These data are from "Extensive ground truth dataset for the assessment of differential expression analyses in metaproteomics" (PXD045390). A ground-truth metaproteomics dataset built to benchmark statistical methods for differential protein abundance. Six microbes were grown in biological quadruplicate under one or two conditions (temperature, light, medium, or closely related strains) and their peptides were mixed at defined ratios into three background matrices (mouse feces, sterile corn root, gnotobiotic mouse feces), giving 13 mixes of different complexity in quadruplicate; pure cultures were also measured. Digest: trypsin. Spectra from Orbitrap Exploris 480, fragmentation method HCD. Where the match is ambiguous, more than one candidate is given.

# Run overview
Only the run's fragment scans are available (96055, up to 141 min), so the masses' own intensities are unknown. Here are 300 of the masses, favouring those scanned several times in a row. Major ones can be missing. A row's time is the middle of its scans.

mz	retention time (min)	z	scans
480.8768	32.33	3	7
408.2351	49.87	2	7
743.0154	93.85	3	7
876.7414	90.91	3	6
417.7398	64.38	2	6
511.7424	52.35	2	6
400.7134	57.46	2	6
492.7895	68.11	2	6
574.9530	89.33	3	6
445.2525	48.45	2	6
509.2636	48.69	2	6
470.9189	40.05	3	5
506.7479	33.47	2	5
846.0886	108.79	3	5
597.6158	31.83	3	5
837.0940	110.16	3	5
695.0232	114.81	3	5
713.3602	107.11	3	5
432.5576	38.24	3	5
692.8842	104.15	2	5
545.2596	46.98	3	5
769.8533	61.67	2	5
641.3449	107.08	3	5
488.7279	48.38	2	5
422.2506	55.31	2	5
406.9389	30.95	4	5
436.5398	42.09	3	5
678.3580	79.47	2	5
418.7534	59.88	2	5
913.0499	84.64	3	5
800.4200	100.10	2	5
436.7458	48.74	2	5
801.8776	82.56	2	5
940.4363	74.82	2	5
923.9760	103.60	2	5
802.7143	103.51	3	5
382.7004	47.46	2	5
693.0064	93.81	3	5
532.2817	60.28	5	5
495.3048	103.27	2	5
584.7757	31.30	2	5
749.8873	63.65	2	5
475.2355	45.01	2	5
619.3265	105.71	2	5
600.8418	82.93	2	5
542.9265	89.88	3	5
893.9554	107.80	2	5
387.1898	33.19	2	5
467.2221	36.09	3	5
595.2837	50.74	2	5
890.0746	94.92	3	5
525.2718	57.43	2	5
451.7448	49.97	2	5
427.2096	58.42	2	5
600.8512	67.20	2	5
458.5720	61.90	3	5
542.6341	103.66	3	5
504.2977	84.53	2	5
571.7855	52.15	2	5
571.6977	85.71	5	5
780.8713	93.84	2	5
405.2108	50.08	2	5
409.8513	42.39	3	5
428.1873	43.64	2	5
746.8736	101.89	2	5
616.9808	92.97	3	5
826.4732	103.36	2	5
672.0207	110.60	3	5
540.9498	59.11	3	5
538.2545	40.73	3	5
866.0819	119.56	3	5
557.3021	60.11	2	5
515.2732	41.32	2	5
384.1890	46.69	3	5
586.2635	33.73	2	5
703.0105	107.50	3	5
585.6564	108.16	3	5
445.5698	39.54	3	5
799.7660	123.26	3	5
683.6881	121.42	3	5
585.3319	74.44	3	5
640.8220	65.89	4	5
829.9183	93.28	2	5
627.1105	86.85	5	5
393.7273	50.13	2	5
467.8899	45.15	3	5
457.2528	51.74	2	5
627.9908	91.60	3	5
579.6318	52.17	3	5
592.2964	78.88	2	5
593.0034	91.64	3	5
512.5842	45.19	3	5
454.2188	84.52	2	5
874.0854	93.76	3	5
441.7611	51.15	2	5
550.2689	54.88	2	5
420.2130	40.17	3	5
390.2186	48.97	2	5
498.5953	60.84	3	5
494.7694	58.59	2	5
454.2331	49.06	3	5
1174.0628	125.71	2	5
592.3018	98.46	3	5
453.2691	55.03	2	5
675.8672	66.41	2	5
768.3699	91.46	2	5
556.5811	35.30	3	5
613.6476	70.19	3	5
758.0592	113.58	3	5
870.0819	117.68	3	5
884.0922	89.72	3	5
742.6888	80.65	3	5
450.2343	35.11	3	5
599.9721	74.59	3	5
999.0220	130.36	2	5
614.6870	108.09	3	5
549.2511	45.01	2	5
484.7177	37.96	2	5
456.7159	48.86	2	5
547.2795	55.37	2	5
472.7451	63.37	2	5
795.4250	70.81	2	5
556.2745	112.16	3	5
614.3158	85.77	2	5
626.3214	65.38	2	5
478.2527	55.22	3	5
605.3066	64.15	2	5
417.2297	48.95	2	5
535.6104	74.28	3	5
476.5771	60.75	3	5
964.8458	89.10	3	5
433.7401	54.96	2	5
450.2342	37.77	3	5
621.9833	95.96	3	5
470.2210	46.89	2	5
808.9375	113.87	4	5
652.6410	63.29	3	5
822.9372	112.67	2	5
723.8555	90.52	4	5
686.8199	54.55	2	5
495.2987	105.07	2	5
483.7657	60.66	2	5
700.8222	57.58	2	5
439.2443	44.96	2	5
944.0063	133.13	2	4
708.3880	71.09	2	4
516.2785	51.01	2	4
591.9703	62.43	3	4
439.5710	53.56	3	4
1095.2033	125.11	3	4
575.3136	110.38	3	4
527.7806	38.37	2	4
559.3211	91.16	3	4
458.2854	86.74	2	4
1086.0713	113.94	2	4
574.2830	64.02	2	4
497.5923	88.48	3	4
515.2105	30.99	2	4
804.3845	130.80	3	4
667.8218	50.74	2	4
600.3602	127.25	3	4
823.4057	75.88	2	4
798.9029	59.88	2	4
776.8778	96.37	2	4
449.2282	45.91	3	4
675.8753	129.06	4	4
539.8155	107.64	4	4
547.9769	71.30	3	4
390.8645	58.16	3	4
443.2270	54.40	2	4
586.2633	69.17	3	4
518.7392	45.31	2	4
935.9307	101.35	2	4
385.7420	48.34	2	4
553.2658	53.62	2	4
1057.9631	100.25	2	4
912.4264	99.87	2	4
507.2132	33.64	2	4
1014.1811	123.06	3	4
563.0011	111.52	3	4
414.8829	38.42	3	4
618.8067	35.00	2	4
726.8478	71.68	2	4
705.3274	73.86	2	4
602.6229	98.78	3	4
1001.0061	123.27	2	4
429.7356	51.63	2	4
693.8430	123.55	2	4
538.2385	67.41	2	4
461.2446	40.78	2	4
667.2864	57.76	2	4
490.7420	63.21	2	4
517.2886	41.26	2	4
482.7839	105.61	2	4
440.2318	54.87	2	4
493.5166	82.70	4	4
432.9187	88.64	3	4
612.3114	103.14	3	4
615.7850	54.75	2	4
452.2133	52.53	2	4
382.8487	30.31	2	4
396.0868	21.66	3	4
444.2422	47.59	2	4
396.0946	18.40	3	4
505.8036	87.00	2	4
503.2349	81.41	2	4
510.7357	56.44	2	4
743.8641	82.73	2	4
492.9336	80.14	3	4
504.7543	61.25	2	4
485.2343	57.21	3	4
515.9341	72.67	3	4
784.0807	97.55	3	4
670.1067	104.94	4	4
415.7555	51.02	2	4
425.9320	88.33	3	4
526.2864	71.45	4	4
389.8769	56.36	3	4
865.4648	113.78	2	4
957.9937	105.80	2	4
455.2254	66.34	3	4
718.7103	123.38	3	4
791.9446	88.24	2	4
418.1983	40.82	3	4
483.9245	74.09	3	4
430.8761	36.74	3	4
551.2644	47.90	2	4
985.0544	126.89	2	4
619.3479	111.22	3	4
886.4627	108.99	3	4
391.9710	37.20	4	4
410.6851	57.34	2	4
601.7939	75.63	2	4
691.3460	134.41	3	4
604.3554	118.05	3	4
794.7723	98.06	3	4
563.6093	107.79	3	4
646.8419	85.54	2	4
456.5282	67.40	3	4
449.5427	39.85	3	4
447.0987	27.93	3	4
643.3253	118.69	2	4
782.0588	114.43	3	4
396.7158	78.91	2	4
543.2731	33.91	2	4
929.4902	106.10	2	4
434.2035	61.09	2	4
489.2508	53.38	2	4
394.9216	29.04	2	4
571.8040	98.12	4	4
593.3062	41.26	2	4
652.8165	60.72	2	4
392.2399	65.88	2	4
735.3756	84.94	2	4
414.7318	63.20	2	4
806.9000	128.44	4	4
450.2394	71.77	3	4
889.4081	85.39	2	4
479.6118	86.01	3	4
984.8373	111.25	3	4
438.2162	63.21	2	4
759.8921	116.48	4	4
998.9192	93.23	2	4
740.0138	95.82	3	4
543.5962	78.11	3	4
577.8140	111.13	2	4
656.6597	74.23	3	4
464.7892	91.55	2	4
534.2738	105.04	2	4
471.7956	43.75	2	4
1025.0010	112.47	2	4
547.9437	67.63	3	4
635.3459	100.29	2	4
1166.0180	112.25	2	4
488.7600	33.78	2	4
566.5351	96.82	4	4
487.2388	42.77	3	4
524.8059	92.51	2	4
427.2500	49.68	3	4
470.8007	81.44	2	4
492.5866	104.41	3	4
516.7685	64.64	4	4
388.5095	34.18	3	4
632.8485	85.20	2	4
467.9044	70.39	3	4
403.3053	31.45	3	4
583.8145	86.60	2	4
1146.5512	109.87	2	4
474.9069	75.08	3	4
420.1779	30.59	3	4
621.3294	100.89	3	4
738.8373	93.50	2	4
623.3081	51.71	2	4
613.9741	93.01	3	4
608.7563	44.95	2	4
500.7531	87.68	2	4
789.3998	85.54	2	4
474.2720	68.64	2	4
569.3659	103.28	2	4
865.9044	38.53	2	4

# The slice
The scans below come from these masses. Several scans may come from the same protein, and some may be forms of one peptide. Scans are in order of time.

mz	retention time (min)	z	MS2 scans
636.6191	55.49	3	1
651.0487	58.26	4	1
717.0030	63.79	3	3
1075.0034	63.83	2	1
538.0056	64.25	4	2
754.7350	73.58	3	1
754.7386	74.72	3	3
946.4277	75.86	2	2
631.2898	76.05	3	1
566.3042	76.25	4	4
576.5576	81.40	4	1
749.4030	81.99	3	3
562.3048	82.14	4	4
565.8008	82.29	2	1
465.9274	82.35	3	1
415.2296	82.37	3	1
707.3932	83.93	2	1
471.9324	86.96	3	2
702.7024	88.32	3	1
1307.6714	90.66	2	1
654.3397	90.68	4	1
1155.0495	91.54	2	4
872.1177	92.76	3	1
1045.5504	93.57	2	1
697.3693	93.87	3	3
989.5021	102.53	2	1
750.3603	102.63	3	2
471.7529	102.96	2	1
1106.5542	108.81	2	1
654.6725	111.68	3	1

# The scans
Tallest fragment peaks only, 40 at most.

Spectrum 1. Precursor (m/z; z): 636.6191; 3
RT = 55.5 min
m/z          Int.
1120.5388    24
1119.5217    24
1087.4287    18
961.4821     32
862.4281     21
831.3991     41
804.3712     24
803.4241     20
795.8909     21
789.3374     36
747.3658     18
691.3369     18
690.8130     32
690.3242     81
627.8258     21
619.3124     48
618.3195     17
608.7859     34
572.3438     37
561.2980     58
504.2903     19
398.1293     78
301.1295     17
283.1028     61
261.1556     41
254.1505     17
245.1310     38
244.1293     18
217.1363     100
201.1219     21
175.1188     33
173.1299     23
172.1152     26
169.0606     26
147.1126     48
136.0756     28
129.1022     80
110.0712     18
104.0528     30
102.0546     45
Assignments: 147.1126 y1 +K, 261.1556 y2 +N, 561.2980 y5 +SNV, 803.4241 y7 +IE, 608.7859 y10++ +HEM(+15.99), 804.3712 y13++ +DLY, 129.1022 y1-H2O, 244.1293 y2-NH3, 169.0606 b2-H2O, 283.1028 b3-H2O, 398.1293 b4-H2O, 102.0546 a1, 301.1295 internal YH, 104.0528 M immonium, 110.0712 H immonium, 136.0756 Y immonium
Likeliest peptide: EGNDLYHEM(+15.99)IESNVNK
Confidence: 90%

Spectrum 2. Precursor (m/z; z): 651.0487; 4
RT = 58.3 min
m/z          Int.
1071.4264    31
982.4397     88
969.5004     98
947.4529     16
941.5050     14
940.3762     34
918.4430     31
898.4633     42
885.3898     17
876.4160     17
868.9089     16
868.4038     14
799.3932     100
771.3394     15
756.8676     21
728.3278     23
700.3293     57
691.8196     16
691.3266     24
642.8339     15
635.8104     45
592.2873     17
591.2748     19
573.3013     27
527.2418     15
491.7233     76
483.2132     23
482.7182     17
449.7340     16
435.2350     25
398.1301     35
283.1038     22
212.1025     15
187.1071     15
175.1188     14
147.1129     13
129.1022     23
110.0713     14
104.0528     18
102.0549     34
Assignments: 147.1129 y1 +K, 591.2748 y7, 728.3278 y8 +H, 592.2873 y12++, 635.8104 y13++ +S, 700.3293 y14++ +E, 756.8676 y15++ +I, 129.1022 y1-H2O, 691.3266 y14-H2O++, 691.8196 y14-NH3++, 283.1038 b3-H2O, 398.1301 b4-H2O, 940.3762 b8-H2O, 1071.4264 b9-H2O, 102.0549 a1, 104.0528 M immonium, 110.0713 H immonium
Likeliest peptide: EGNDLYHEMIESNVNKHGGGEGSK
Confidence: 90%
Another precursor seems to contribute: RTDLSPEVAPNTYNAM(+15.99)R, 3+, precursor 650.98. Ions: 175.1188 y1, 573.3013 b5, 771.3394 y6, 799.3932 b7, 885.3898 y7, 898.4633 b8, 969.5004 b9, 982.4397 y8

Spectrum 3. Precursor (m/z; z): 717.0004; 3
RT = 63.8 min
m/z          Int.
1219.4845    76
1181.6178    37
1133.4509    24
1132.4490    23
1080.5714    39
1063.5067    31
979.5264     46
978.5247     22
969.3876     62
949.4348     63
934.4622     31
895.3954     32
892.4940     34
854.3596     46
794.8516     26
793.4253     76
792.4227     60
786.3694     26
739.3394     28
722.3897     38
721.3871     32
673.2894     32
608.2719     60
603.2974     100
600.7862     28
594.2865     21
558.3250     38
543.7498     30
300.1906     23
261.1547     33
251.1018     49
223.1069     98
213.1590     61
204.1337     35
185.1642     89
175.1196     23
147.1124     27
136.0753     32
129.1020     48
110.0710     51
Assignments: 147.1124 y1 +K, 261.1547 y2 +N, 934.4622 y8, 1063.5067 y9 +E, 600.7862 y10++ +H, 673.2894 b6, 786.3694 b7 +L, 949.4348 b8 +Y, 543.7498 b9++ +H, 608.2719 b10++ +E, 794.8516 b13++ +MIE, 895.3954 b15++ +SN, 129.1020 y1-H2O, 110.0710 H immonium, 136.0753 Y immonium
Likeliest peptide: TREGNDLYHEMIESNVNK
Confidence: 99%
Another precursor seems to contribute: SYTTSVAYGPTVGK, 2+, precursor 715.86. Ions: 204.1337 y2, 251.1018 b2, 558.3250 y6, 721.3871 y7, 792.4227 y8, 978.5247 y10

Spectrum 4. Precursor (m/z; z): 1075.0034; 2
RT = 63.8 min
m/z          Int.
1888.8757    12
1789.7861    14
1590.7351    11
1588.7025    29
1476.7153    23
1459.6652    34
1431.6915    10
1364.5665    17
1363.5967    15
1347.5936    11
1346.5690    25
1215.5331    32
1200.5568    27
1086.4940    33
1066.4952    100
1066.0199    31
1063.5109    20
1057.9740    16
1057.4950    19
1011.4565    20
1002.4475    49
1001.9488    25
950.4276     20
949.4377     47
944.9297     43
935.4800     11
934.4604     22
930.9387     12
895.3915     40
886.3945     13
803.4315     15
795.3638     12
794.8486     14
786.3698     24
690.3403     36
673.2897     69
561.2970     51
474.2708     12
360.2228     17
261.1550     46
Same neutral mass as scan 3, at another charge and at about the same time. Shared peaks include scan 3's b6, b7, b8, b13++, b15++, y2, y8 and y9.
Assignments: 261.1550 y2 +NK, 360.2228 y3 +V, 474.2708 y4 +N, 561.2970 y5 +S, 690.3403 y6 +E, 803.4315 y7 +I, 934.4604 y8 +M, 1063.5109 y9 +E, 1200.5568 y10 +H, 1476.7153 y12 +LY, 673.2897 b6, 786.3698 b7 +L, 949.4377 b8 +Y, 1086.4940 b9 +H, 1215.5331 b10 +E, 1346.5690 b11 +M, 1459.6652 b12 +I, 1588.7025 b13 +E, 794.8486 b13++, 1789.7861 b15 +SN, 895.3915 b15++, 1888.8757 b16 +V, 944.9297 b16++, 1001.9488 b17++ +N, 886.3945 b15-H2O++, 1066.4952 parent-NH3++, 1002.4475 b17++ isotope
Likeliest peptide: TREGNDLYHEMIESNVNK
Confidence: 99%

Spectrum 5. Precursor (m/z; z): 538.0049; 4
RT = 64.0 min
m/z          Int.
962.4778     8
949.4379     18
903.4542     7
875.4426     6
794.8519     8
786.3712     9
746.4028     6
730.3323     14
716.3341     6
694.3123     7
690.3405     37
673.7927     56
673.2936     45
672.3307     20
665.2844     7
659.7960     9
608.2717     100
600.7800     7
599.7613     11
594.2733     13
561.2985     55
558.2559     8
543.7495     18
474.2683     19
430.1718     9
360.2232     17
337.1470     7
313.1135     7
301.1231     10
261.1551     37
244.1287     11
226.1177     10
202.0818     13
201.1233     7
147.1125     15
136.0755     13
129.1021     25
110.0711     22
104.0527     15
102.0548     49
Same neutral mass as scan 4, at another charge and at about the same time. The peaks in common include that scan's b7, b8, b13++, y2, y3, y4, y5 and y6.
Assignments: 147.1125 y1 +K, 261.1551 y2 +N, 360.2232 y3 +V, 474.2683 y4 +N, 561.2985 y5 +S, 690.3405 y6 +E, 600.7800 y10++, 558.2559 b5, 673.2936 b6 +D, 337.1470 b6++, 786.3712 b7 +L, 949.4379 b8 +Y, 543.7495 b9++ +H, 608.2717 b10++ +E, 673.7927 b11++ +M, 730.3323 b12++ +I, 794.8519 b13++ +E, 129.1021 y1-H2O, 244.1287 y2-NH3, 672.3307 y6-H2O, 599.7613 b10-NH3++, 665.2844 b11-NH3++, 202.0818 internal SN, 430.1718 internal YHE, 102.0548 E immonium, 104.0527 M immonium, 110.0711 H immonium, 136.0755 Y immonium
Likeliest peptide: TREGNDLYHEMIESNVNK
Confidence: 99%

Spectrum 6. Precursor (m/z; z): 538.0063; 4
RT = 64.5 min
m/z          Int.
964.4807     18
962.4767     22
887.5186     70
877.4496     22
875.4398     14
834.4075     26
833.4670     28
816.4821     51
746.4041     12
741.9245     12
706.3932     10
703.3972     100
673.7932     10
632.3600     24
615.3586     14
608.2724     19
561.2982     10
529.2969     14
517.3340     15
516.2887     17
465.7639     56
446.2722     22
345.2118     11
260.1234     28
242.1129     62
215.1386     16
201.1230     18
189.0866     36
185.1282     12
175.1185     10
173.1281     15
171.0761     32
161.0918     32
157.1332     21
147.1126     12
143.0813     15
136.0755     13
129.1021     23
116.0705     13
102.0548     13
The same precursor as scan 5 and at about the same time. The peaks in common include scan 5's b10++, b11++, y1 and y5.
Assignments: 147.1126 y1 +K, 561.2982 y5, 608.2724 b10++, 673.7932 b11++ +M, 129.1021 y1-H2O, 102.0548 E immonium, 136.0755 Y immonium
Likeliest peptide: TREGNDLYHEMIESNVNK
Confidence: 60%
Alternatives: none of these (40%)
Another precursor seems to contribute: STAIADVGLTK, 2+, precursor 538.31. Ions: 189.0866 b2, 260.1234 b3, 517.3340 y5, 632.3600 y6, 703.3972 y7, 816.4821 y8, 887.5186 y9

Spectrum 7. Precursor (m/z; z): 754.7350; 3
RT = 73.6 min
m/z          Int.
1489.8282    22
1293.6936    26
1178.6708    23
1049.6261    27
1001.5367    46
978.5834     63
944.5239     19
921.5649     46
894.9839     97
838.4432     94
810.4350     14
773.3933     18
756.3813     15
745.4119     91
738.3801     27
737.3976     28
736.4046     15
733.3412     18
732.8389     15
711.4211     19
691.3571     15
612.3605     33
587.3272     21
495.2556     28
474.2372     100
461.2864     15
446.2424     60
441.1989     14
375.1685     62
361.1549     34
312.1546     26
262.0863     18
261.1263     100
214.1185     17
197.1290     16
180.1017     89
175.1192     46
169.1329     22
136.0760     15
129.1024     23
Assignments: 175.1192 y1 +R, 612.3605 y5, 711.4211 y6 +V, 921.5649 y8 +PL, 461.2864 y8++, 978.5834 y9 +G, 1049.6261 y10 +A, 1178.6708 y11 +E, 1293.6936 y12 +D, 1489.8282 y14 +PV, 745.4119 y14++, 838.4432 y16++ +GE, 894.9839 y17++ +I, 944.5239 y18++ +V, 1001.5367 y19++ +N, 261.1263 b2 +IM(+15.99), 375.1685 b3 +N, 474.2372 b4 +V, 587.3272 b5 +I, 773.3933 b7 +GE, 736.4046 y14-H2O++, 197.1290 b2-CH4SO, 446.2424 a4, 214.1185 internal NV, 262.0863 internal M(+15.99)N, 312.1546 internal PVD, 361.1549 internal M(+15.99)NV, 441.1989 internal EPVD
Likeliest peptide: IM(+15.99)NVIGEPVDEAGPLVTAHKR
Confidence: 99%

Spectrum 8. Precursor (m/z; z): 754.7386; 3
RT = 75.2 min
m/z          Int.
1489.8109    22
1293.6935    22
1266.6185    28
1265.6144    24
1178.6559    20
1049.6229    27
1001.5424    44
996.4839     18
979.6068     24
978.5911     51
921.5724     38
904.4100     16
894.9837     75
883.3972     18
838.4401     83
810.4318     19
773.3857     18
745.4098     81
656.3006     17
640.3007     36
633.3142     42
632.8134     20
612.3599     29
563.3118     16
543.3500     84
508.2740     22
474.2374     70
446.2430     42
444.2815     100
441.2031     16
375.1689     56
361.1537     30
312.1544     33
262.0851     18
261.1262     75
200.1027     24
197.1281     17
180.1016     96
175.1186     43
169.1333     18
The same precursor as scan 7, but 2 min later. Shared peaks include scan 7's y10, y11, y12, y14, y14++, y16++, y17++ and y19++.
Assignments: 175.1186 y1 +R, 612.3599 y5, 921.5724 y8 +PLV, 978.5911 y9 +G, 1049.6229 y10 +A, 1178.6559 y11 +E, 1293.6935 y12 +D, 1489.8109 y14 +PV, 745.4098 y14++, 838.4401 y16++ +GE, 894.9837 y17++ +I, 1001.5424 y19++ +NV, 261.1262 b2 +IM(+15.99), 375.1689 b3 +N, 474.2374 b4 +V, 773.3857 b7 +IGE, 197.1281 b2-CH4SO, 446.2430 a4, 262.0851 internal M(+15.99)N, 312.1544 internal PVD, 361.1537 internal M(+15.99)NV
Likeliest peptide: IM(+15.99)NVIGEPVDEAGPLVTAHKR
Confidence: 99%

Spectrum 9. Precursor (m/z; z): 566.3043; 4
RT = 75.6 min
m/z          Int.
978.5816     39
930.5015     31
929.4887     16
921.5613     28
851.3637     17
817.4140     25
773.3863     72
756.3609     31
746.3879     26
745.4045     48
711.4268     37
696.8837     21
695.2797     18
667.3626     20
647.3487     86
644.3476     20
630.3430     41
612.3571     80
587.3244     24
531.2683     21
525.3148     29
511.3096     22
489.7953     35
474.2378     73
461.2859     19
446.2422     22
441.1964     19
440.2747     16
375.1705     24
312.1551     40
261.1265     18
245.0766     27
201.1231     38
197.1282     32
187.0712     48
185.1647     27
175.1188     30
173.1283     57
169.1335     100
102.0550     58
The same neutral mass as scan 7, in a different charge state, but 2 min later. Shared peaks include scan 7's b7, y1, y5, y6, y8, y8++, y9 and y14++.
Assignments: 175.1188 y1 +R, 440.2747 y3 +HK, 511.3096 y4 +A, 612.3571 y5 +T, 711.4268 y6 +V, 921.5613 y8 +PL, 461.2859 y8++, 978.5816 y9 +G, 489.7953 y9++, 525.3148 y10++ +A, 647.3487 y12++ +DE, 696.8837 y13++ +V, 745.4045 y14++ +P, 261.1265 b2 +IM(+15.99), 375.1705 b3 +N, 474.2378 b4 +V, 587.3244 b5 +I, 644.3476 b6 +G, 773.3863 b7 +E, 197.1282 b2-CH4SO, 756.3609 b7-NH3, 446.2422 a4, 173.1283 internal VT-CO, 187.0712 internal GE, 201.1231 internal VT, 245.0766 internal DE, 312.1551 internal PVD, 441.1964 internal EPVD, 102.0550 E immonium
Likeliest peptide: IM(+15.99)NVIGEPVDEAGPLVTAHKR
Confidence: 99%

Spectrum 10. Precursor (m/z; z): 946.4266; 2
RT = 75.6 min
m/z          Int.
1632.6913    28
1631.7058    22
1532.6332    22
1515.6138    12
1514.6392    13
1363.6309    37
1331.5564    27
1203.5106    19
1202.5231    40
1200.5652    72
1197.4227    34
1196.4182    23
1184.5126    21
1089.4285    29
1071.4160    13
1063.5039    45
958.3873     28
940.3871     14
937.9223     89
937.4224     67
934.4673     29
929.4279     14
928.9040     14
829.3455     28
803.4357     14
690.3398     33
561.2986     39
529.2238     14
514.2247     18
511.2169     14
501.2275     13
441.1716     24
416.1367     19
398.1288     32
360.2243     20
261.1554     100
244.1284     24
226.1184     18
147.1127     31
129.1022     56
Against scan 1, the neutral mass is about 16.00 Da lighter. Shared peaks include that scan's y1, y2 and y5.
Assignments: 147.1127 y1 +K, 261.1554 y2 +N, 360.2243 y3 +V, 561.2986 y5 +SN, 690.3398 y6 +E, 934.4673 y8 +MI, 1063.5039 y9 +E, 1200.5652 y10 +H, 1363.6309 y11 +Y, 416.1367 b4, 529.2238 b5 +L, 829.3455 b7 +YH, 958.3873 b8 +E, 1089.4285 b9 +M, 1202.5231 b10 +I, 1331.5564 b11 +E, 1532.6332 b13 +SN, 1631.7058 b14 +V, 129.1022 y1-H2O, 244.1284 y2-NH3, 398.1288 b4-H2O, 511.2169 b5-H2O, 940.3871 b8-H2O, 1071.4160 b9-H2O, 1184.5126 b10-H2O, 1515.6138 b13-NH3, 501.2275 a5, 937.4224 parent-H2O++, 937.9223 parent-NH3++
Likeliest peptide: EGNDLYHEMIESNVNK
Confidence: 99%

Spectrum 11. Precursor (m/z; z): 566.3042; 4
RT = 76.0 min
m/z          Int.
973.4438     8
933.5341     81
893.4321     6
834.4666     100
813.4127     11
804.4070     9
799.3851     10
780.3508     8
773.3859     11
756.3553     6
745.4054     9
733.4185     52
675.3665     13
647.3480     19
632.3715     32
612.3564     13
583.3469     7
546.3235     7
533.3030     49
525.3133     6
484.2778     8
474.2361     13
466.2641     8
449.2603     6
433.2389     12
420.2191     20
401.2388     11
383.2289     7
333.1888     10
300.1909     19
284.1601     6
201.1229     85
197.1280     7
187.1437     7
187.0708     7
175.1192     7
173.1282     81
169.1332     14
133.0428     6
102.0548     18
Same precursor as scan 9 and at about the same time. The peaks in common include that scan's b4, b7, y1, y5, y10++, y12++ and y14++.
Assignments: 175.1192 y1 +R, 612.3564 y5, 525.3133 y10++, 647.3480 y12++ +DE, 745.4054 y14++ +PV, 474.2361 b4, 773.3859 b7 +IGE, 197.1280 b2-CH4SO, 756.3553 b7-NH3, 102.0548 E immonium
Likeliest peptide: IM(+15.99)NVIGEPVDEAGPLVTAHKR
Confidence: 90%
Another precursor seems to contribute: VGLEHDELEELAQSK, 3+, precursor 566.28. Ions: 433.2389 y4, 546.3235 y5, 675.3665 y6, 780.3508 b7, 804.4070 y7, 893.4321 b8

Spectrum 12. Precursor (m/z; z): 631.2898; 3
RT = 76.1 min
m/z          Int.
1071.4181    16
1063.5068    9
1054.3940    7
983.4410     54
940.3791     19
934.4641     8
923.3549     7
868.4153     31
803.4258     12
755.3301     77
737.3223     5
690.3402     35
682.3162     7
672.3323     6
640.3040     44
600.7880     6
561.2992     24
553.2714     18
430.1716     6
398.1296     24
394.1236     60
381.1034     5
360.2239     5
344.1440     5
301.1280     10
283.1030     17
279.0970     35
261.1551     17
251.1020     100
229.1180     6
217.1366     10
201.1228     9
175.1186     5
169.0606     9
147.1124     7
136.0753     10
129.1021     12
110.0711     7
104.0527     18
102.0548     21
Same neutral mass as scan 10, at another charge and at about the same time. The peaks in common include that scan's y1, y2, y3, y5, y6, y8 and y9.
Assignments: 147.1124 y1 +K, 261.1551 y2 +N, 360.2239 y3 +V, 561.2992 y5 +SN, 690.3402 y6 +E, 803.4258 y7 +I, 934.4641 y8 +M, 1063.5068 y9 +E, 600.7880 y10++ +H, 682.3162 y11++ +Y, 129.1021 y1-H2O, 672.3323 y6-H2O, 169.0606 b2-H2O, 283.1030 b3-H2O, 398.1296 b4-H2O, 940.3791 b8-H2O, 1071.4181 b9-H2O, 102.0548 a1, 430.1716 internal YHE, 104.0527 M immonium, 110.0711 H immonium, 136.0753 Y immonium
Likeliest peptide: EGNDLYHEMIESNVNK
Confidence: 99%
Another precursor seems to contribute: DYDLDSGSFSR, 2+, precursor 631.27. Ions: 175.1186 y1, 279.0970 b2, 394.1236 b3, 553.2714 y5, 640.3040 y6, 755.3301 y7, 868.4153 y8, 983.4410 y9

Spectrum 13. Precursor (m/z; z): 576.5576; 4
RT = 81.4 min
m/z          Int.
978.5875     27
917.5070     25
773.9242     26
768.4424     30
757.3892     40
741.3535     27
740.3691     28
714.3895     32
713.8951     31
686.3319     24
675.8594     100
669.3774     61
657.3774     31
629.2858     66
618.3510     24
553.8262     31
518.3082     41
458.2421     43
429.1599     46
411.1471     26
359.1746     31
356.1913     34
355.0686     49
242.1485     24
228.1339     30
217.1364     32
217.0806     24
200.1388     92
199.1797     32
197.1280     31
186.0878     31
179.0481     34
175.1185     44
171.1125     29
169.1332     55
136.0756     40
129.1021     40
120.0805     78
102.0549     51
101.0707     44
Assignments: 175.1185 y1 +R, 669.3774 y5, 768.4424 y6 +V, 978.5875 y8 +PL, 518.3082 y9++ +G, 553.8262 y10++ +A, 618.3510 y11++ +E, 675.8594 y12++ +D, 773.9242 y14++ +PV, 359.1746 b3 +IMN, 458.2421 b4 +V, 757.3892 b7 +IGE, 740.3691 b7-NH3, 217.1364 a2, 102.0549 E immonium
Likeliest peptide: IMNVIGEPVDEAGPLVTAH(+57.02)KR
Confidence: 35%
Alternatives: IMNVIGEPVDEAGPLVTAHK(+57.02)R (35%); none of these (30%)
These differ only in where the modification sits.

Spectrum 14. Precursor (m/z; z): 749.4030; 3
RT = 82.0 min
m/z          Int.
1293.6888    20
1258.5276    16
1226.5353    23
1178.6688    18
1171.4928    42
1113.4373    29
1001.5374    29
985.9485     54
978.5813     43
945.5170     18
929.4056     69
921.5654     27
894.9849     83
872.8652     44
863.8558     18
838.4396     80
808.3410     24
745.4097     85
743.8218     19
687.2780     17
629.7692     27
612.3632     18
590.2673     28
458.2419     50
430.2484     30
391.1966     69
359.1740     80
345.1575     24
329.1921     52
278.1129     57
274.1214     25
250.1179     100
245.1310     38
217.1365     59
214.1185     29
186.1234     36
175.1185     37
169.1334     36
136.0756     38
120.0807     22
Relative to scan 7, this peptide measures about 16.00 Da lighter. Shared peaks include that scan's y8, y9, y11, y12, y14++, y16++, y17++ and y19++. Moved by the same mass: scan 7's b2 to 245.1310, b3 to 359.1740, b4 to 458.2419.
Assignments: 175.1185 y1 +R, 921.5654 y8, 978.5813 y9 +G, 1178.6688 y11 +EA, 1293.6888 y12 +D, 745.4097 y14++ +PV, 838.4396 y16++ +GE, 894.9849 y17++ +I, 1001.5374 y19++ +NV, 245.1310 b2 +IM, 359.1740 b3 +N, 458.2419 b4 +V, 217.1365 a2, 430.2484 a4, 186.1234 internal NV-CO, 214.1185 internal NV, 345.1575 internal MNV
Likeliest peptide: IMNVIGEPVDEAGPLVTAHKR
Confidence: 99%

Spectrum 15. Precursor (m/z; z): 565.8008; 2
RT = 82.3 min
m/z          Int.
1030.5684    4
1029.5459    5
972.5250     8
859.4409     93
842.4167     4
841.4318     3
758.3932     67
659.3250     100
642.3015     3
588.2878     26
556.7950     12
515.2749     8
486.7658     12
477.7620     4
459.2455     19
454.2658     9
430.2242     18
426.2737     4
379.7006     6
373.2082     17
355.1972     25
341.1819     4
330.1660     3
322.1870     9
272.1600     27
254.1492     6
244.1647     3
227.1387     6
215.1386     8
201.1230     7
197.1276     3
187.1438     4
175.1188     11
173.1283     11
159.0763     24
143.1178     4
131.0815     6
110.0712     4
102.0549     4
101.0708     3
Assignments: 175.1188 y1 +R, 322.1870 y2 +F, 459.2455 y3 +H, 588.2878 y4 +E, 659.3250 y5 +A, 330.1660 y5++, 758.3932 y6 +V, 379.7006 y6++, 859.4409 y7 +T, 430.2242 y7++, 972.5250 y8 +L, 486.7658 y8++, 1029.5459 y9 +G, 515.2749 y9++, 159.0763 b2 +TG, 272.1600 b3 +L, 373.2082 b4 +T, 642.3015 y5-NH3, 841.4318 y7-H2O, 842.4167 y7-NH3, 477.7620 y8-H2O++, 254.1492 b3-H2O, 355.1972 b4-H2O, 454.2658 b5-H2O, 131.0815 a2, 244.1647 a3, 556.7950 parent-H2O++, 173.1283 internal TV-CO, 187.1438 internal LT-CO, 197.1276 internal LT-H2O, 201.1230 internal TV, 215.1386 internal LT, 102.0549 E immonium, 110.0712 H immonium
Likeliest peptide: TGLTVAEHFR
Confidence: 99%

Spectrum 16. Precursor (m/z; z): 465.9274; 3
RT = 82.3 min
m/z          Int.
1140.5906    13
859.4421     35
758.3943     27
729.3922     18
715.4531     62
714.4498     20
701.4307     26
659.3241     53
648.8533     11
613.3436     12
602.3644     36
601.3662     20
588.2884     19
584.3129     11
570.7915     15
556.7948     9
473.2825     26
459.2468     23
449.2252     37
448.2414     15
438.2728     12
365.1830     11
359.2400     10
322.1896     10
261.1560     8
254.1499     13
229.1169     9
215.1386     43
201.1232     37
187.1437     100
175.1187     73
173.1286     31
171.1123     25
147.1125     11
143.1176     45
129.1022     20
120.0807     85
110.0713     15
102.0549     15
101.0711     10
Relative to scan 15, the neutral mass is about 265.17 Da heavier. The peaks in common include scan 15's y1, y2, y3, y4, y5, y6 and y7.
Assignments: 175.1187 y1 +R, 322.1896 y2 +F, 459.2468 y3 +H, 588.2884 y4 +E, 659.3241 y5 +A, 758.3943 y6 +V, 859.4421 y7 +T, 556.7948 y10++ +T(-18.01)GL, 613.3436 y11++ +L, 648.8533 y12++ +A, 171.1123 b2 +VA, 143.1176 a2, 173.1286 internal TV-CO, 187.1437 internal LT-CO, 201.1232 internal TV, 215.1386 internal LT, 254.1499 internal LT(-18.01)G, 102.0549 E immonium, 110.0713 H immonium, 120.0807 F immonium
Likeliest peptide: VALT(-18.01)GLTVAEHFR
Confidence: 85%
Alternatives: none of these (15%)

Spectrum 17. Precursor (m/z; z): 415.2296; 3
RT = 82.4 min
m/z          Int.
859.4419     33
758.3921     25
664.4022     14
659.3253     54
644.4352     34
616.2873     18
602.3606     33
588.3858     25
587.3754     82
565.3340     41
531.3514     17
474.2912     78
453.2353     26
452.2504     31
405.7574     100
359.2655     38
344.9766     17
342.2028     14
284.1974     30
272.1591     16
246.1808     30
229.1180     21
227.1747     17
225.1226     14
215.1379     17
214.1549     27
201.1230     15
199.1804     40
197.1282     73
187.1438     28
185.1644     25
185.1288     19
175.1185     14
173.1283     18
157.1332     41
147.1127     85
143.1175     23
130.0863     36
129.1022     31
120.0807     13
Compared with scan 15, this peptide measures about 113.08 Da heavier. Recurring here: that scan's y1, y5, y6 and y7. Moved by the same mass: that scan's b2 to 272.1591 (b3 here).
Assignments: 175.1185 y1 +R, 659.3253 y5, 758.3921 y6 +V, 859.4419 y7 +T, 215.1379 b2 +LT, 272.1591 b3 +G, 197.1282 b2-H2O, 187.1438 a2, 120.0807 F immonium
Likeliest peptide: LTGLTVAEHFR
Confidence: 99%

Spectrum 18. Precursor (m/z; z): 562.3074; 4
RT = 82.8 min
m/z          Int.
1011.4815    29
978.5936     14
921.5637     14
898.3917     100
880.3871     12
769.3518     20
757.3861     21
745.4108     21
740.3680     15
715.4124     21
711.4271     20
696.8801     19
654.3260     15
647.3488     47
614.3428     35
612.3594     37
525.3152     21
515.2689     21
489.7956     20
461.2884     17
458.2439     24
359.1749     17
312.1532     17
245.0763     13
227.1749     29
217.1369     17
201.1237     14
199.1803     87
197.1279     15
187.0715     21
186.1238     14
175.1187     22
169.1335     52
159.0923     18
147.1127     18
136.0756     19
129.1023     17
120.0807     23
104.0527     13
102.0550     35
The same neutral mass as scan 14, at another charge. Recurring here: that scan's b3, b4, y1, y8, y9 and y14++.
Assignments: 175.1187 y1 +R, 612.3594 y5, 711.4271 y6 +V, 921.5637 y8 +PL, 461.2884 y8++, 978.5936 y9 +G, 489.7956 y9++, 525.3152 y10++ +A, 647.3488 y12++ +DE, 696.8801 y13++ +V, 745.4108 y14++ +P, 359.1749 b3 +IMN, 458.2439 b4 +V, 757.3861 b7 +IGE, 740.3680 b7-NH3, 217.1369 a2, 312.1532 internal PVD, 102.0550 E immonium, 104.0527 M immonium
Likeliest peptide: IMNVIGEPVDEAGPLVTAHKR
Confidence: 99%
Another precursor seems to contribute: LLEDWGYTK, 2+, precursor 562.78. Ions: 147.1127 y1, 227.1749 b2, 654.3260 y5, 769.3518 y6, 898.3917 y7, 1011.4815 y8

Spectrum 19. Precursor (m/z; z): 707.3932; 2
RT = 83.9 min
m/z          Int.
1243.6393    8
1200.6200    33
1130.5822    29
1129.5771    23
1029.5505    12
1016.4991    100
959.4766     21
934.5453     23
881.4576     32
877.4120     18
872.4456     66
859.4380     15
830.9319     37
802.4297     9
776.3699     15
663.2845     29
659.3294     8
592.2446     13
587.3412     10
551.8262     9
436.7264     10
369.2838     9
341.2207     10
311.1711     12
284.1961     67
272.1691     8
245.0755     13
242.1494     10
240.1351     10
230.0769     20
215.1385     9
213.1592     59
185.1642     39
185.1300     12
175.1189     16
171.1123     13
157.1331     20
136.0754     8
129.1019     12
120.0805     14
Assignments: 175.1189 y1 +R, 872.4456 y8, 436.7264 y8++, 959.4766 y9 +S, 1016.4991 y10 +G, 1129.5771 y11 +I, 1200.6200 y12 +A, 213.1592 b2 +VL, 284.1961 b3 +A, 185.1642 a2, 157.1331 internal LA-CO, 171.1123 internal IG, 185.1300 internal LA, 242.1494 internal AIG, 1130.5822 y11 isotope
Likeliest peptide: VLAIGSPAELSAER at M+1
Confidence: 90%
Alternatives: VALTGLTVAEHFR (5%)
More than one peptide fits the precursor and some of the fragments.

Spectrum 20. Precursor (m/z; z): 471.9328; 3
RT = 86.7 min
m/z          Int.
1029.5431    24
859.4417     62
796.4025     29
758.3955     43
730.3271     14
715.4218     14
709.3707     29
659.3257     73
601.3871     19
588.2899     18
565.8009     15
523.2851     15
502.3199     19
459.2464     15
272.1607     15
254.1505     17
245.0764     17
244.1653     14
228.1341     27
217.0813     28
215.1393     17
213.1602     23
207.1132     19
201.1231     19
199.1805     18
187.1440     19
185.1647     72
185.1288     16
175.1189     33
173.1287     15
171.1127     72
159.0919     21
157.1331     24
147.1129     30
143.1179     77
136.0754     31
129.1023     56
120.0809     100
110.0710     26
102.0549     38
Compared with scan 16, the neutral mass is about 18.02 Da heavier. Shared peaks include scan 16's b2, y1, y3, y4, y5, y6 and y7. Moved by the same mass, divided by the ion's charge: that scan's y10++ to 565.8009.
Assignments: 175.1189 y1 +R, 459.2464 y3 +HF, 588.2899 y4 +E, 659.3257 y5 +A, 758.3955 y6 +V, 859.4417 y7 +T, 1029.5431 y9 +GL, 565.8009 y10++ +T, 171.1127 b2 +VA, 143.1179 a2, 157.1331 internal AL-CO, 173.1287 internal TV-CO, 185.1288 internal AL, 187.1440 internal LT-CO, 201.1231 internal TV, 215.1393 internal LT, 254.1505 internal LTG-H2O, 272.1607 internal LTG, 102.0549 E immonium, 110.0710 H immonium, 120.0809 F immonium
Likeliest peptide: VALTGLTVAEHFR
Confidence: 99%

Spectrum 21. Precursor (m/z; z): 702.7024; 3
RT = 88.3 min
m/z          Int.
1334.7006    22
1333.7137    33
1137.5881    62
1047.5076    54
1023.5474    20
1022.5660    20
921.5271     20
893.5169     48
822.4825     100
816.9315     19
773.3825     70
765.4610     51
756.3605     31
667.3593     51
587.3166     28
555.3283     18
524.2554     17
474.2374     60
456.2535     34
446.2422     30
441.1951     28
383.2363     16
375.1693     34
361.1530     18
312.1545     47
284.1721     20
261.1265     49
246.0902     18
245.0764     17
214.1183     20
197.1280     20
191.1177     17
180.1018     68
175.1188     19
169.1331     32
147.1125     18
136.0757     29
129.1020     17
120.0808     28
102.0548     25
Compared with scan 7, this peptide measures about 156.10 Da lighter. The peaks in common include that scan's b2, b3, b4, b5 and b7. Shifted by that mass, divided by the ion's charge: that scan's y5 to 456.2535 (y4 here), y6 to 555.3283 (y5 here), y8 to 765.4610 (y7 here), y8++ to 383.2363 (y7++ here), y9 to 822.4825 (y8 here).
Assignments: 147.1125 y1 +K, 284.1721 y2 +H, 456.2535 y4 +TA, 555.3283 y5 +V, 765.4610 y7 +PL, 383.2363 y7++, 822.4825 y8 +G, 893.5169 y9 +A, 1022.5660 y10 +E, 1137.5881 y11 +D, 1333.7137 y13 +PV, 667.3593 y13++, 816.9315 y16++ +IGE, 261.1265 b2 +IM(+15.99), 375.1693 b3 +N, 474.2374 b4 +V, 587.3166 b5 +I, 773.3825 b7 +GE, 129.1020 y1-H2O, 197.1280 b2-CH4SO, 756.3605 b7-NH3, 446.2422 a4, 214.1183 internal NV, 245.0764 internal DE, 312.1545 internal PVD, 361.1530 internal M(+15.99)NV, 441.1951 internal EPVD, 102.0548 E immonium
Likeliest peptide: IM(+15.99)NVIGEPVDEAGPLVTAHK
Confidence: 99%

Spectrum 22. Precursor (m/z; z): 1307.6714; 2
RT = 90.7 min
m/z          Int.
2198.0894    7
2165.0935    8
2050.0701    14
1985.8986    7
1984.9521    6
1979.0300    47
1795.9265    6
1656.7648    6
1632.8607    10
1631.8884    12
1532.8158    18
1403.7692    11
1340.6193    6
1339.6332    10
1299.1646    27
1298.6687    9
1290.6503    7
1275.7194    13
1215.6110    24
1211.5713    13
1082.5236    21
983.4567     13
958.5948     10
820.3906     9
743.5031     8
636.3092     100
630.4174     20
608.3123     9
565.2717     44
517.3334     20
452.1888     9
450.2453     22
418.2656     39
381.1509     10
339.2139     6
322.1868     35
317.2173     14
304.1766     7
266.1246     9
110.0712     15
Assignments: 317.2173 y3 +GIK, 418.2656 y4 +T, 517.3334 y5 +V, 630.4174 y6 +L, 743.5031 y7 +I, 958.5948 y9 +SQ, 1275.7194 y12 +STE, 1403.7692 y13 +Q, 1532.8158 y14 +E, 1631.8884 y15 +V, 1979.0300 y18 +PSY, 2050.0701 y19 +A, 2165.0935 y20 +D, 1215.6110 y22++ +HQ, 322.1868 b3 +AIH, 450.2453 b4 +Q, 565.2717 b5 +D, 636.3092 b6 +A, 820.3906 b8 +PS, 983.4567 b9 +Y, 1082.5236 b10 +V, 1211.5713 b11 +E, 1339.6332 b12 +Q, 304.1766 b3-H2O, 608.3123 a6, 1298.6687 parent-H2O++, 1299.1646 parent-NH3++, 266.1246 internal HQ, 381.1509 internal HQD, 452.1888 internal HQDA, 110.0712 H immonium
Likeliest peptide: AIHQDAPSYVEQSTESQILVTGIK
Confidence: 99%

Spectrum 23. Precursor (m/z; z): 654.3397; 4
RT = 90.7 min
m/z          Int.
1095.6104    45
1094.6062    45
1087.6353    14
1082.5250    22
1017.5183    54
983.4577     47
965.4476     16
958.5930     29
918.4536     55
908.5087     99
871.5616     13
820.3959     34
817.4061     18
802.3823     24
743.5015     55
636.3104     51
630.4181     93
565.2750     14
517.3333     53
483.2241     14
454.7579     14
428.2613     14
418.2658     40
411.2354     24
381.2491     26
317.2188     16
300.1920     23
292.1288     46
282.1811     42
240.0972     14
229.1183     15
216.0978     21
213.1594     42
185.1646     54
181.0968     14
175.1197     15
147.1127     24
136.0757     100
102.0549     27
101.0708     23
Same neutral mass as scan 22, in a different charge state and at about the same time. Recurring here: scan 22's b9, b10, y3, y4, y5, y6, y7 and y9.
Assignments: 147.1127 y1 +K, 317.2188 y3 +GI, 418.2658 y4 +T, 517.3333 y5 +V, 630.4181 y6 +L, 743.5015 y7 +I, 871.5616 y8 +Q, 958.5930 y9 +S, 1087.6353 y10 +E, 565.2750 b5, 636.3104 b6 +A, 820.3959 b8 +PS, 983.4577 b9 +Y, 1082.5250 b10 +V, 300.1920 y3-NH3, 802.3823 b8-H2O, 965.4476 b9-H2O, 483.2241 b9-H2O++, 185.1646 internal LV-CO, 213.1594 internal LV, 216.0978 internal QS, 229.1183 internal VE, 101.0708 Q immonium, 102.0549 E immonium, 136.0757 Y immonium
Likeliest peptide: AIHQDAPSYVEQSTESQILVTGIK
Confidence: 99%

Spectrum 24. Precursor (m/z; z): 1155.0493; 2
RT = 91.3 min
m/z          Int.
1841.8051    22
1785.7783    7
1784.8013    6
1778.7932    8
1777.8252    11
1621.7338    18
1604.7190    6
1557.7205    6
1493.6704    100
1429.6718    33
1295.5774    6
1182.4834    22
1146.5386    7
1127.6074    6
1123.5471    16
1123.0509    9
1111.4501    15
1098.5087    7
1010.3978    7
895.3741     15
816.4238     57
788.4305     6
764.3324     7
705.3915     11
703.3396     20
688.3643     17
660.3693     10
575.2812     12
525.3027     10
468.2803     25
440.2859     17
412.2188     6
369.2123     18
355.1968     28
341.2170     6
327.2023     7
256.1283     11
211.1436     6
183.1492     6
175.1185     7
Assignments: 175.1185 y1 +R, 764.3324 y6, 895.3741 y7 +M, 1010.3978 y8 +D, 1111.4501 y9 +T, 1182.4834 y10 +A, 1295.5774 y11 +L, 1493.6704 y13 +PT, 1621.7338 y14 +Q, 1784.8013 y15 +Y, 1841.8051 y16 +G, 1098.5087 y20++, 211.1436 b2 +IP, 369.2123 b4 +SA, 468.2803 b5 +V, 525.3027 b6 +G, 688.3643 b7 +Y, 816.4238 b8 +Q, 1127.6074 b11 +PTL, 1429.6718 y13-CH4SO, 1557.7205 y14-CH4SO, 183.1492 a2, 341.2170 a4, 440.2859 a5, 660.3693 a7, 788.4305 a8, 1123.0509 parent-CH4SO++, 1146.5386 parent-NH3++, 256.1283 internal PSA, 355.1968 internal PSAV, 412.2188 internal PSAVG, 575.2812 internal PSAVGY, 1123.5471 parent-CH4SO++ isotope
Likeliest peptide: IPSAVGYQPTLATDMGQM(+15.99)QER
Confidence: 95%

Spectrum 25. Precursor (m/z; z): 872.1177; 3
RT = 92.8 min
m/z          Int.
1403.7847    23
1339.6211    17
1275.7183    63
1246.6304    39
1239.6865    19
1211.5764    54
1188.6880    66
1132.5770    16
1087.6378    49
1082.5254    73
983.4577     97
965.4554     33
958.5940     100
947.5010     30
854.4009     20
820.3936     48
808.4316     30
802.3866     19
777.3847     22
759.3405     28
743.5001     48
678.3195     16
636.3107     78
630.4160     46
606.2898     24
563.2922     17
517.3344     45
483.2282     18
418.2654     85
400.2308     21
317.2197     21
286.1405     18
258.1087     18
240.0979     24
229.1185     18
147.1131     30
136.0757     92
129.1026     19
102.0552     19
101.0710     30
The same neutral mass as scan 23, at another charge, but 2 min later. Recurring here: that scan's y1, y3, y4, y5, y6, y7, y9 and y10.
Assignments: 147.1131 y1 +K, 317.2197 y3 +GI, 418.2654 y4 +T, 517.3344 y5 +V, 630.4160 y6 +L, 743.5001 y7 +I, 958.5940 y9 +SQ, 1087.6378 y10 +E, 1188.6880 y11 +T, 1275.7183 y12 +S, 1403.7847 y13 +Q, 636.3107 b6, 820.3936 b8 +PS, 983.4577 b9 +Y, 1082.5254 b10 +V, 1211.5764 b11 +E, 606.2898 b11++, 1339.6211 b12 +Q, 129.1026 y1-H2O, 802.3866 b8-H2O, 965.4554 b9-H2O, 483.2282 b9-H2O++, 240.0979 internal EQ-H2O, 258.1087 internal EQ, 101.0710 Q immonium, 102.0552 E immonium, 136.0757 Y immonium
Likeliest peptide: AIHQDAPSYVEQSTESQILVTGIK
Confidence: 99%
Another precursor seems to contribute: LDGLVNNAGIVDYPQR, 2+, precursor 872.46. Ions: 229.1185 b2, 286.1405 b3, 400.2308 y3, 563.2922 y4, 678.3195 y5, 777.3847 y6, 947.5010 y8, 1132.5770 y10

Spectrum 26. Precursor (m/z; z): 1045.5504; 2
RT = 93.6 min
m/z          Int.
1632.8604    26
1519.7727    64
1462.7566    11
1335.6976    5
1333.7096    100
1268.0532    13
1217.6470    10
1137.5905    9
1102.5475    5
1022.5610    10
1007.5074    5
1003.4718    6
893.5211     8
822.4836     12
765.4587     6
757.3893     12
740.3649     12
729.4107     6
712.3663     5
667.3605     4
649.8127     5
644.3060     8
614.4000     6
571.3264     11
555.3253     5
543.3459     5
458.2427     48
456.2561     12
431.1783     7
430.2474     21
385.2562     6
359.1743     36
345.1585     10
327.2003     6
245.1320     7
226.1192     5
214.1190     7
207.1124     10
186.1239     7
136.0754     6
Against scan 21, this peptide measures about 16.00 Da lighter. Shared peaks include scan 21's y5, y7, y8, y9, y10, y11, y13 and y13++. Moved by the same mass: that scan's b2 to 245.1320, b3 to 359.1743, b4 to 458.2427, b5 to 571.3264, b7 to 757.3893.
Assignments: 456.2561 y4, 555.3253 y5 +V, 765.4587 y7 +PL, 822.4836 y8 +G, 893.5211 y9 +A, 1022.5610 y10 +E, 1137.5905 y11 +D, 1333.7096 y13 +PV, 667.3605 y13++, 1462.7566 y14 +E, 1519.7727 y15 +G, 1632.8604 y16 +I, 245.1320 b2 +IM, 359.1743 b3 +N, 458.2427 b4 +V, 571.3264 b5 +I, 757.3893 b7 +GE, 740.3649 b7-NH3, 430.2474 a4, 186.1239 internal NV-CO, 214.1190 internal NV, 226.1192 internal AGP, 327.2003 internal NVI, 345.1585 internal MNV
Likeliest peptide: IMNVIGEPVDEAGPLVTAHK
Confidence: 99%

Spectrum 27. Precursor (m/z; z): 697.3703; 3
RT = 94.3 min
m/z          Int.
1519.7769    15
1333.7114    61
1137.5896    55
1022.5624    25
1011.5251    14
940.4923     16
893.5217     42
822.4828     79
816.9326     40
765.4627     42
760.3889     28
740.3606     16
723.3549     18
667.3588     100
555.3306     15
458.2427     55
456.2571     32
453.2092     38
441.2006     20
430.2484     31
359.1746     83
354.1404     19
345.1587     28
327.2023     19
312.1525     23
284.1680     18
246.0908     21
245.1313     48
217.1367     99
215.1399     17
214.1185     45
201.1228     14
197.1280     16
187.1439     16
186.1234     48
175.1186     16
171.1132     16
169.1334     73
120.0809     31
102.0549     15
The same neutral mass as scan 26, at another charge. The peaks in common include that scan's y7, y8, y9, y10, y11, y13, y13++ and y15.
Assignments: 284.1680 y2 +HK, 456.2571 y4 +TA, 765.4627 y7 +PLV, 822.4828 y8 +G, 893.5217 y9 +A, 1022.5624 y10 +E, 1137.5896 y11 +D, 1333.7114 y13 +PV, 667.3588 y13++, 1519.7769 y15 +GE, 760.3889 y15++, 816.9326 y16++ +I, 245.1313 b2 +IM, 359.1746 b3 +N, 458.2427 b4 +V, 740.3606 b7-NH3, 217.1367 a2, 430.2484 a4, 169.1334 internal PV-CO, 171.1132 internal IG, 186.1234 internal NV-CO, 197.1280 internal PV, 201.1228 internal VT, 214.1185 internal NV, 246.0908 internal MN, 312.1525 internal PVD, 327.2023 internal NVI, 345.1587 internal MNV, 441.2006 internal EPVD, 102.0549 E immonium
Likeliest peptide: IMNVIGEPVDEAGPLVTAHK
Confidence: 99%

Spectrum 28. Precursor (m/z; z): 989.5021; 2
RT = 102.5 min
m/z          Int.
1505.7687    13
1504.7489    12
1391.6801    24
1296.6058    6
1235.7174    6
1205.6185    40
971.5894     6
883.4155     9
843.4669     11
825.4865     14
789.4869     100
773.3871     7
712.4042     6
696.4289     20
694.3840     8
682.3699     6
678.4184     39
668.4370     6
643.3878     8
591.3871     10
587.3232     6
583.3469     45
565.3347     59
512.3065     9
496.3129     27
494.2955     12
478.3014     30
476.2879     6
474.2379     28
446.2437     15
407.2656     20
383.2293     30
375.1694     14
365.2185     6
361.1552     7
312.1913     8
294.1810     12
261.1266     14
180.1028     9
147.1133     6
Relative to scan 21, this peptide measures about 128.10 Da lighter. Recurring here: scan 21's b2, b3, b4, b5 and b7. Moved by the same mass: that scan's y8 to 694.3840 (y7 here), y13 to 1205.6185 (y12 here).
Assignments: 694.3840 y7, 1205.6185 y12, 1391.6801 y14 +GE, 1504.7489 y15 +I, 261.1266 b2 +IM(+15.99), 375.1694 b3 +N, 474.2379 b4 +V, 587.3232 b5 +I, 773.3871 b7 +GE, 446.2437 a4, 361.1552 internal M(+15.99)NV
Likeliest peptide: IM(+15.99)NVIGEPVDEAGPLVTAH
Confidence: 90%

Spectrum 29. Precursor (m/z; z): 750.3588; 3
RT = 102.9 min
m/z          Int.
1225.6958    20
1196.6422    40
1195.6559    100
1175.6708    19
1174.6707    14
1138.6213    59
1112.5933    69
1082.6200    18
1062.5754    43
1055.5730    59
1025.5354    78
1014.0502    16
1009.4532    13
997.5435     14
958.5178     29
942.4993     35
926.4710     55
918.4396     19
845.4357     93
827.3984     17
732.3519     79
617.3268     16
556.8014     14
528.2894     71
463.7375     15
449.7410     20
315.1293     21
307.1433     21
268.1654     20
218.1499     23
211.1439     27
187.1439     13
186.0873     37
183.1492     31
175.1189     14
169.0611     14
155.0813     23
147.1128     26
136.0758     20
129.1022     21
Assignments: 175.1189 y1 +R, 942.4993 y9, 918.4396 y18++, 186.0873 b2 +GQ, 315.1293 b3 +E, 169.0611 b2-NH3
Likeliest peptide: GQEVADTGAPIMVPVGNETLGR + a potassium ion in place of a proton (+37.956 Da) (site open)
Confidence: 40%
Alternatives: none of these (60%)

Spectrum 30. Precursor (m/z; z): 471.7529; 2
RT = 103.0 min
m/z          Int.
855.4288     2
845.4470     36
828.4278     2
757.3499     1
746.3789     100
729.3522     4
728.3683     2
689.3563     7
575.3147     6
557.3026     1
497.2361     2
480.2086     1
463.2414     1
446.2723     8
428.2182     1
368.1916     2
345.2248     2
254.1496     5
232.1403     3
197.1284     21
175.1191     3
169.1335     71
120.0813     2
Assignments: 175.1191 y1 +R, 232.1403 y2 +G, 345.2248 y3 +L, 446.2723 y4 +T, 575.3147 y5 +E, 689.3563 y6 +N, 746.3789 y7 +G, 845.4470 y8 +V, 197.1284 b2 +PV, 254.1496 b3 +G, 368.1916 b4 +N, 497.2361 b5 +E, 557.3026 y5-H2O, 728.3683 y7-H2O, 729.3522 y7-NH3, 828.4278 y8-NH3, 480.2086 b5-NH3, 169.1335 a2, 463.2414 parent-NH3++
Likeliest peptide: PVGNETLGR
Confidence: 99%

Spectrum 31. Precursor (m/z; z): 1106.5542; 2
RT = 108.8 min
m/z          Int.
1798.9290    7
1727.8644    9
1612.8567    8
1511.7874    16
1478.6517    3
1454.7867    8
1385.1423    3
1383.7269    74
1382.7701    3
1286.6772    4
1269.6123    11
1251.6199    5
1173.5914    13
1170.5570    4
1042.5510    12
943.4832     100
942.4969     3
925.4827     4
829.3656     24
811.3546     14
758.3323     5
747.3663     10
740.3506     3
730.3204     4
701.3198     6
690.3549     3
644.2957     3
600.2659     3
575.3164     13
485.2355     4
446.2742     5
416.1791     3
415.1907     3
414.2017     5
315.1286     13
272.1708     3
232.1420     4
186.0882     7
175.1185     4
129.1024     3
Compared with scan 30, the neutral mass is about 1269.60 Da heavier. Recurring here: scan 30's y1, y2, y4 and y5.
Assignments: 175.1185 y1 +R, 232.1420 y2 +G, 446.2742 y4 +TL, 575.3164 y5 +E, 690.3549 y6 +N(+0.98), 747.3663 y7 +G, 943.4832 y9 +PV, 1042.5510 y10 +V, 1173.5914 y11 +M, 1286.6772 y12 +I, 1383.7269 y13 +P, 1454.7867 y14 +A, 1511.7874 y15 +G, 1612.8567 y16 +T, 1727.8644 y17 +D, 1798.9290 y18 +A, 186.0882 b2 +GQ, 315.1286 b3 +E, 414.2017 b4 +V, 485.2355 b5 +A, 600.2659 b6 +D, 701.3198 b7 +T, 758.3323 b8 +G, 829.3656 b9 +A, 1170.5570 b12 +PIM, 1269.6123 b13 +V, 925.4827 y9-H2O, 811.3546 b9-H2O, 1251.6199 b13-H2O
Likeliest peptide: GQEVADTGAPIMVPVGN(+0.98)ETLGR
Confidence: 99%

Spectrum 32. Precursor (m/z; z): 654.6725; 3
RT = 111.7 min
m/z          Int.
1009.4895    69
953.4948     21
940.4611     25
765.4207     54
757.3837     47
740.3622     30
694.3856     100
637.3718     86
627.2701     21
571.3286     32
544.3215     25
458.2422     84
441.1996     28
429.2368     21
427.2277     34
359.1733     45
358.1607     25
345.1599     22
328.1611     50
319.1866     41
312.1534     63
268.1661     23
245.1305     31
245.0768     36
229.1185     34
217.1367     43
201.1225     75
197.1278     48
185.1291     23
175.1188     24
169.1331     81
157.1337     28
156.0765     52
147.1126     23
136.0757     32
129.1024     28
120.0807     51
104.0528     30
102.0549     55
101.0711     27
Relative to scan 28, this peptide measures about 15.99 Da lighter. The peaks in common include scan 28's y7. Moved by the same mass: scan 28's b2 to 245.1305, b3 to 359.1733, b4 to 458.2422, b5 to 571.3286, b7 to 757.3837.
Assignments: 156.0765 y1 +H, 328.1611 y3 +TA, 427.2277 y4 +V, 637.3718 y6 +PL, 319.1866 y6++, 694.3856 y7 +G, 765.4207 y8 +A, 1009.4895 y10 +DE, 245.1305 b2 +IM, 359.1733 b3 +N, 458.2422 b4 +V, 571.3286 b5 +I, 757.3837 b7 +GE, 953.4948 b9 +PV, 740.3622 b7-NH3, 217.1367 a2, 169.1331 internal PV-CO, 197.1278 internal PV, 201.1225 internal VT, 245.0768 internal DE, 268.1661 internal GPL, 312.1534 internal PVD, 345.1599 internal MNV, 441.1996 internal EPVD, 102.0549 E immonium, 104.0528 M immonium
Likeliest peptide: IMNVIGEPVDEAGPLVTAH
Confidence: 99%

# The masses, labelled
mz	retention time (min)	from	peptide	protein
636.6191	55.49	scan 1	EGNDLYHEM(+15.99)IESNVNK	atpD
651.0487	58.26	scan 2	EGNDLYHEMIESNVNKHGGGEGSK	atpD
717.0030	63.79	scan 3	TREGNDLYHEMIESNVNK	atpD
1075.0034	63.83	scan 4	TREGNDLYHEMIESNVNK	atpD
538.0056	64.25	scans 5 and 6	TREGNDLYHEMIESNVNK	atpD
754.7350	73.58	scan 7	IM(+15.99)NVIGEPVDEAGPLVTAHKR	atpD
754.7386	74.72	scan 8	IM(+15.99)NVIGEPVDEAGPLVTAHKR	atpD
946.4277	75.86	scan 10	EGNDLYHEMIESNVNK	atpD
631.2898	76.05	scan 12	EGNDLYHEMIESNVNK	atpD
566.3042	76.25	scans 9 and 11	IM(+15.99)NVIGEPVDEAGPLVTAHKR	atpD
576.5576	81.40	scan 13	IMNVIGEPVDEAGPLVTAH(+57.02)KR (only a guess)	atpD, if the peptide is right
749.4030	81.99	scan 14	IMNVIGEPVDEAGPLVTAHKR	atpD
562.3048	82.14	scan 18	IMNVIGEPVDEAGPLVTAHKR	atpD
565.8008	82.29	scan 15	TGLTVAEHFR	atpD
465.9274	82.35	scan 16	VALT(-18.01)GLTVAEHFR	atpD
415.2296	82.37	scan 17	LTGLTVAEHFR	atpD
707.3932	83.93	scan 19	VLAIGSPAELSAER at M+1	-
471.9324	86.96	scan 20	VALTGLTVAEHFR	atpD
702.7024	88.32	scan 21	IM(+15.99)NVIGEPVDEAGPLVTAHK	atpD
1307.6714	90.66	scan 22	AIHQDAPSYVEQSTESQILVTGIK	atpD
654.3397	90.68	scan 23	AIHQDAPSYVEQSTESQILVTGIK	atpD
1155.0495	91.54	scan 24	IPSAVGYQPTLATDMGQM(+15.99)QER	atpD
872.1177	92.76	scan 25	AIHQDAPSYVEQSTESQILVTGIK	atpD
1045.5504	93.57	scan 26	IMNVIGEPVDEAGPLVTAHK	atpD
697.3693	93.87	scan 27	IMNVIGEPVDEAGPLVTAHK	atpD
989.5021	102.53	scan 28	IM(+15.99)NVIGEPVDEAGPLVTAH	atpD
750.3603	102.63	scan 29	GQEVADTGAPIMVPVGNETLGR, carrying a potassium ion in place of a proton (+37.956 Da) at an undetermined site (only a guess)	atpD, if the peptide is right
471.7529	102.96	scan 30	PVGNETLGR	atpD
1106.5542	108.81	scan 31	GQEVADTGAPIMVPVGN(+0.98)ETLGR	atpD
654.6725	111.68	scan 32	IMNVIGEPVDEAGPLVTAH	atpD

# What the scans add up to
- Scans 1, 2, 3, 4, 5, 7, 8, 9, 10, 11, 12, 14, 15, 16, 17, 18, 20, 21, 22, 23, 24, 25, 26, 27, 28, 30, 31 and 32: 13 peptides of ATP synthase subunit beta (atpD, Q1MAZ2, Rhizobium johnstonii). These scans cover residues 74-140, 192-217, 235-247 and 277-297 of its 478 residues. Scans 6, 13 and 29 may belong here too.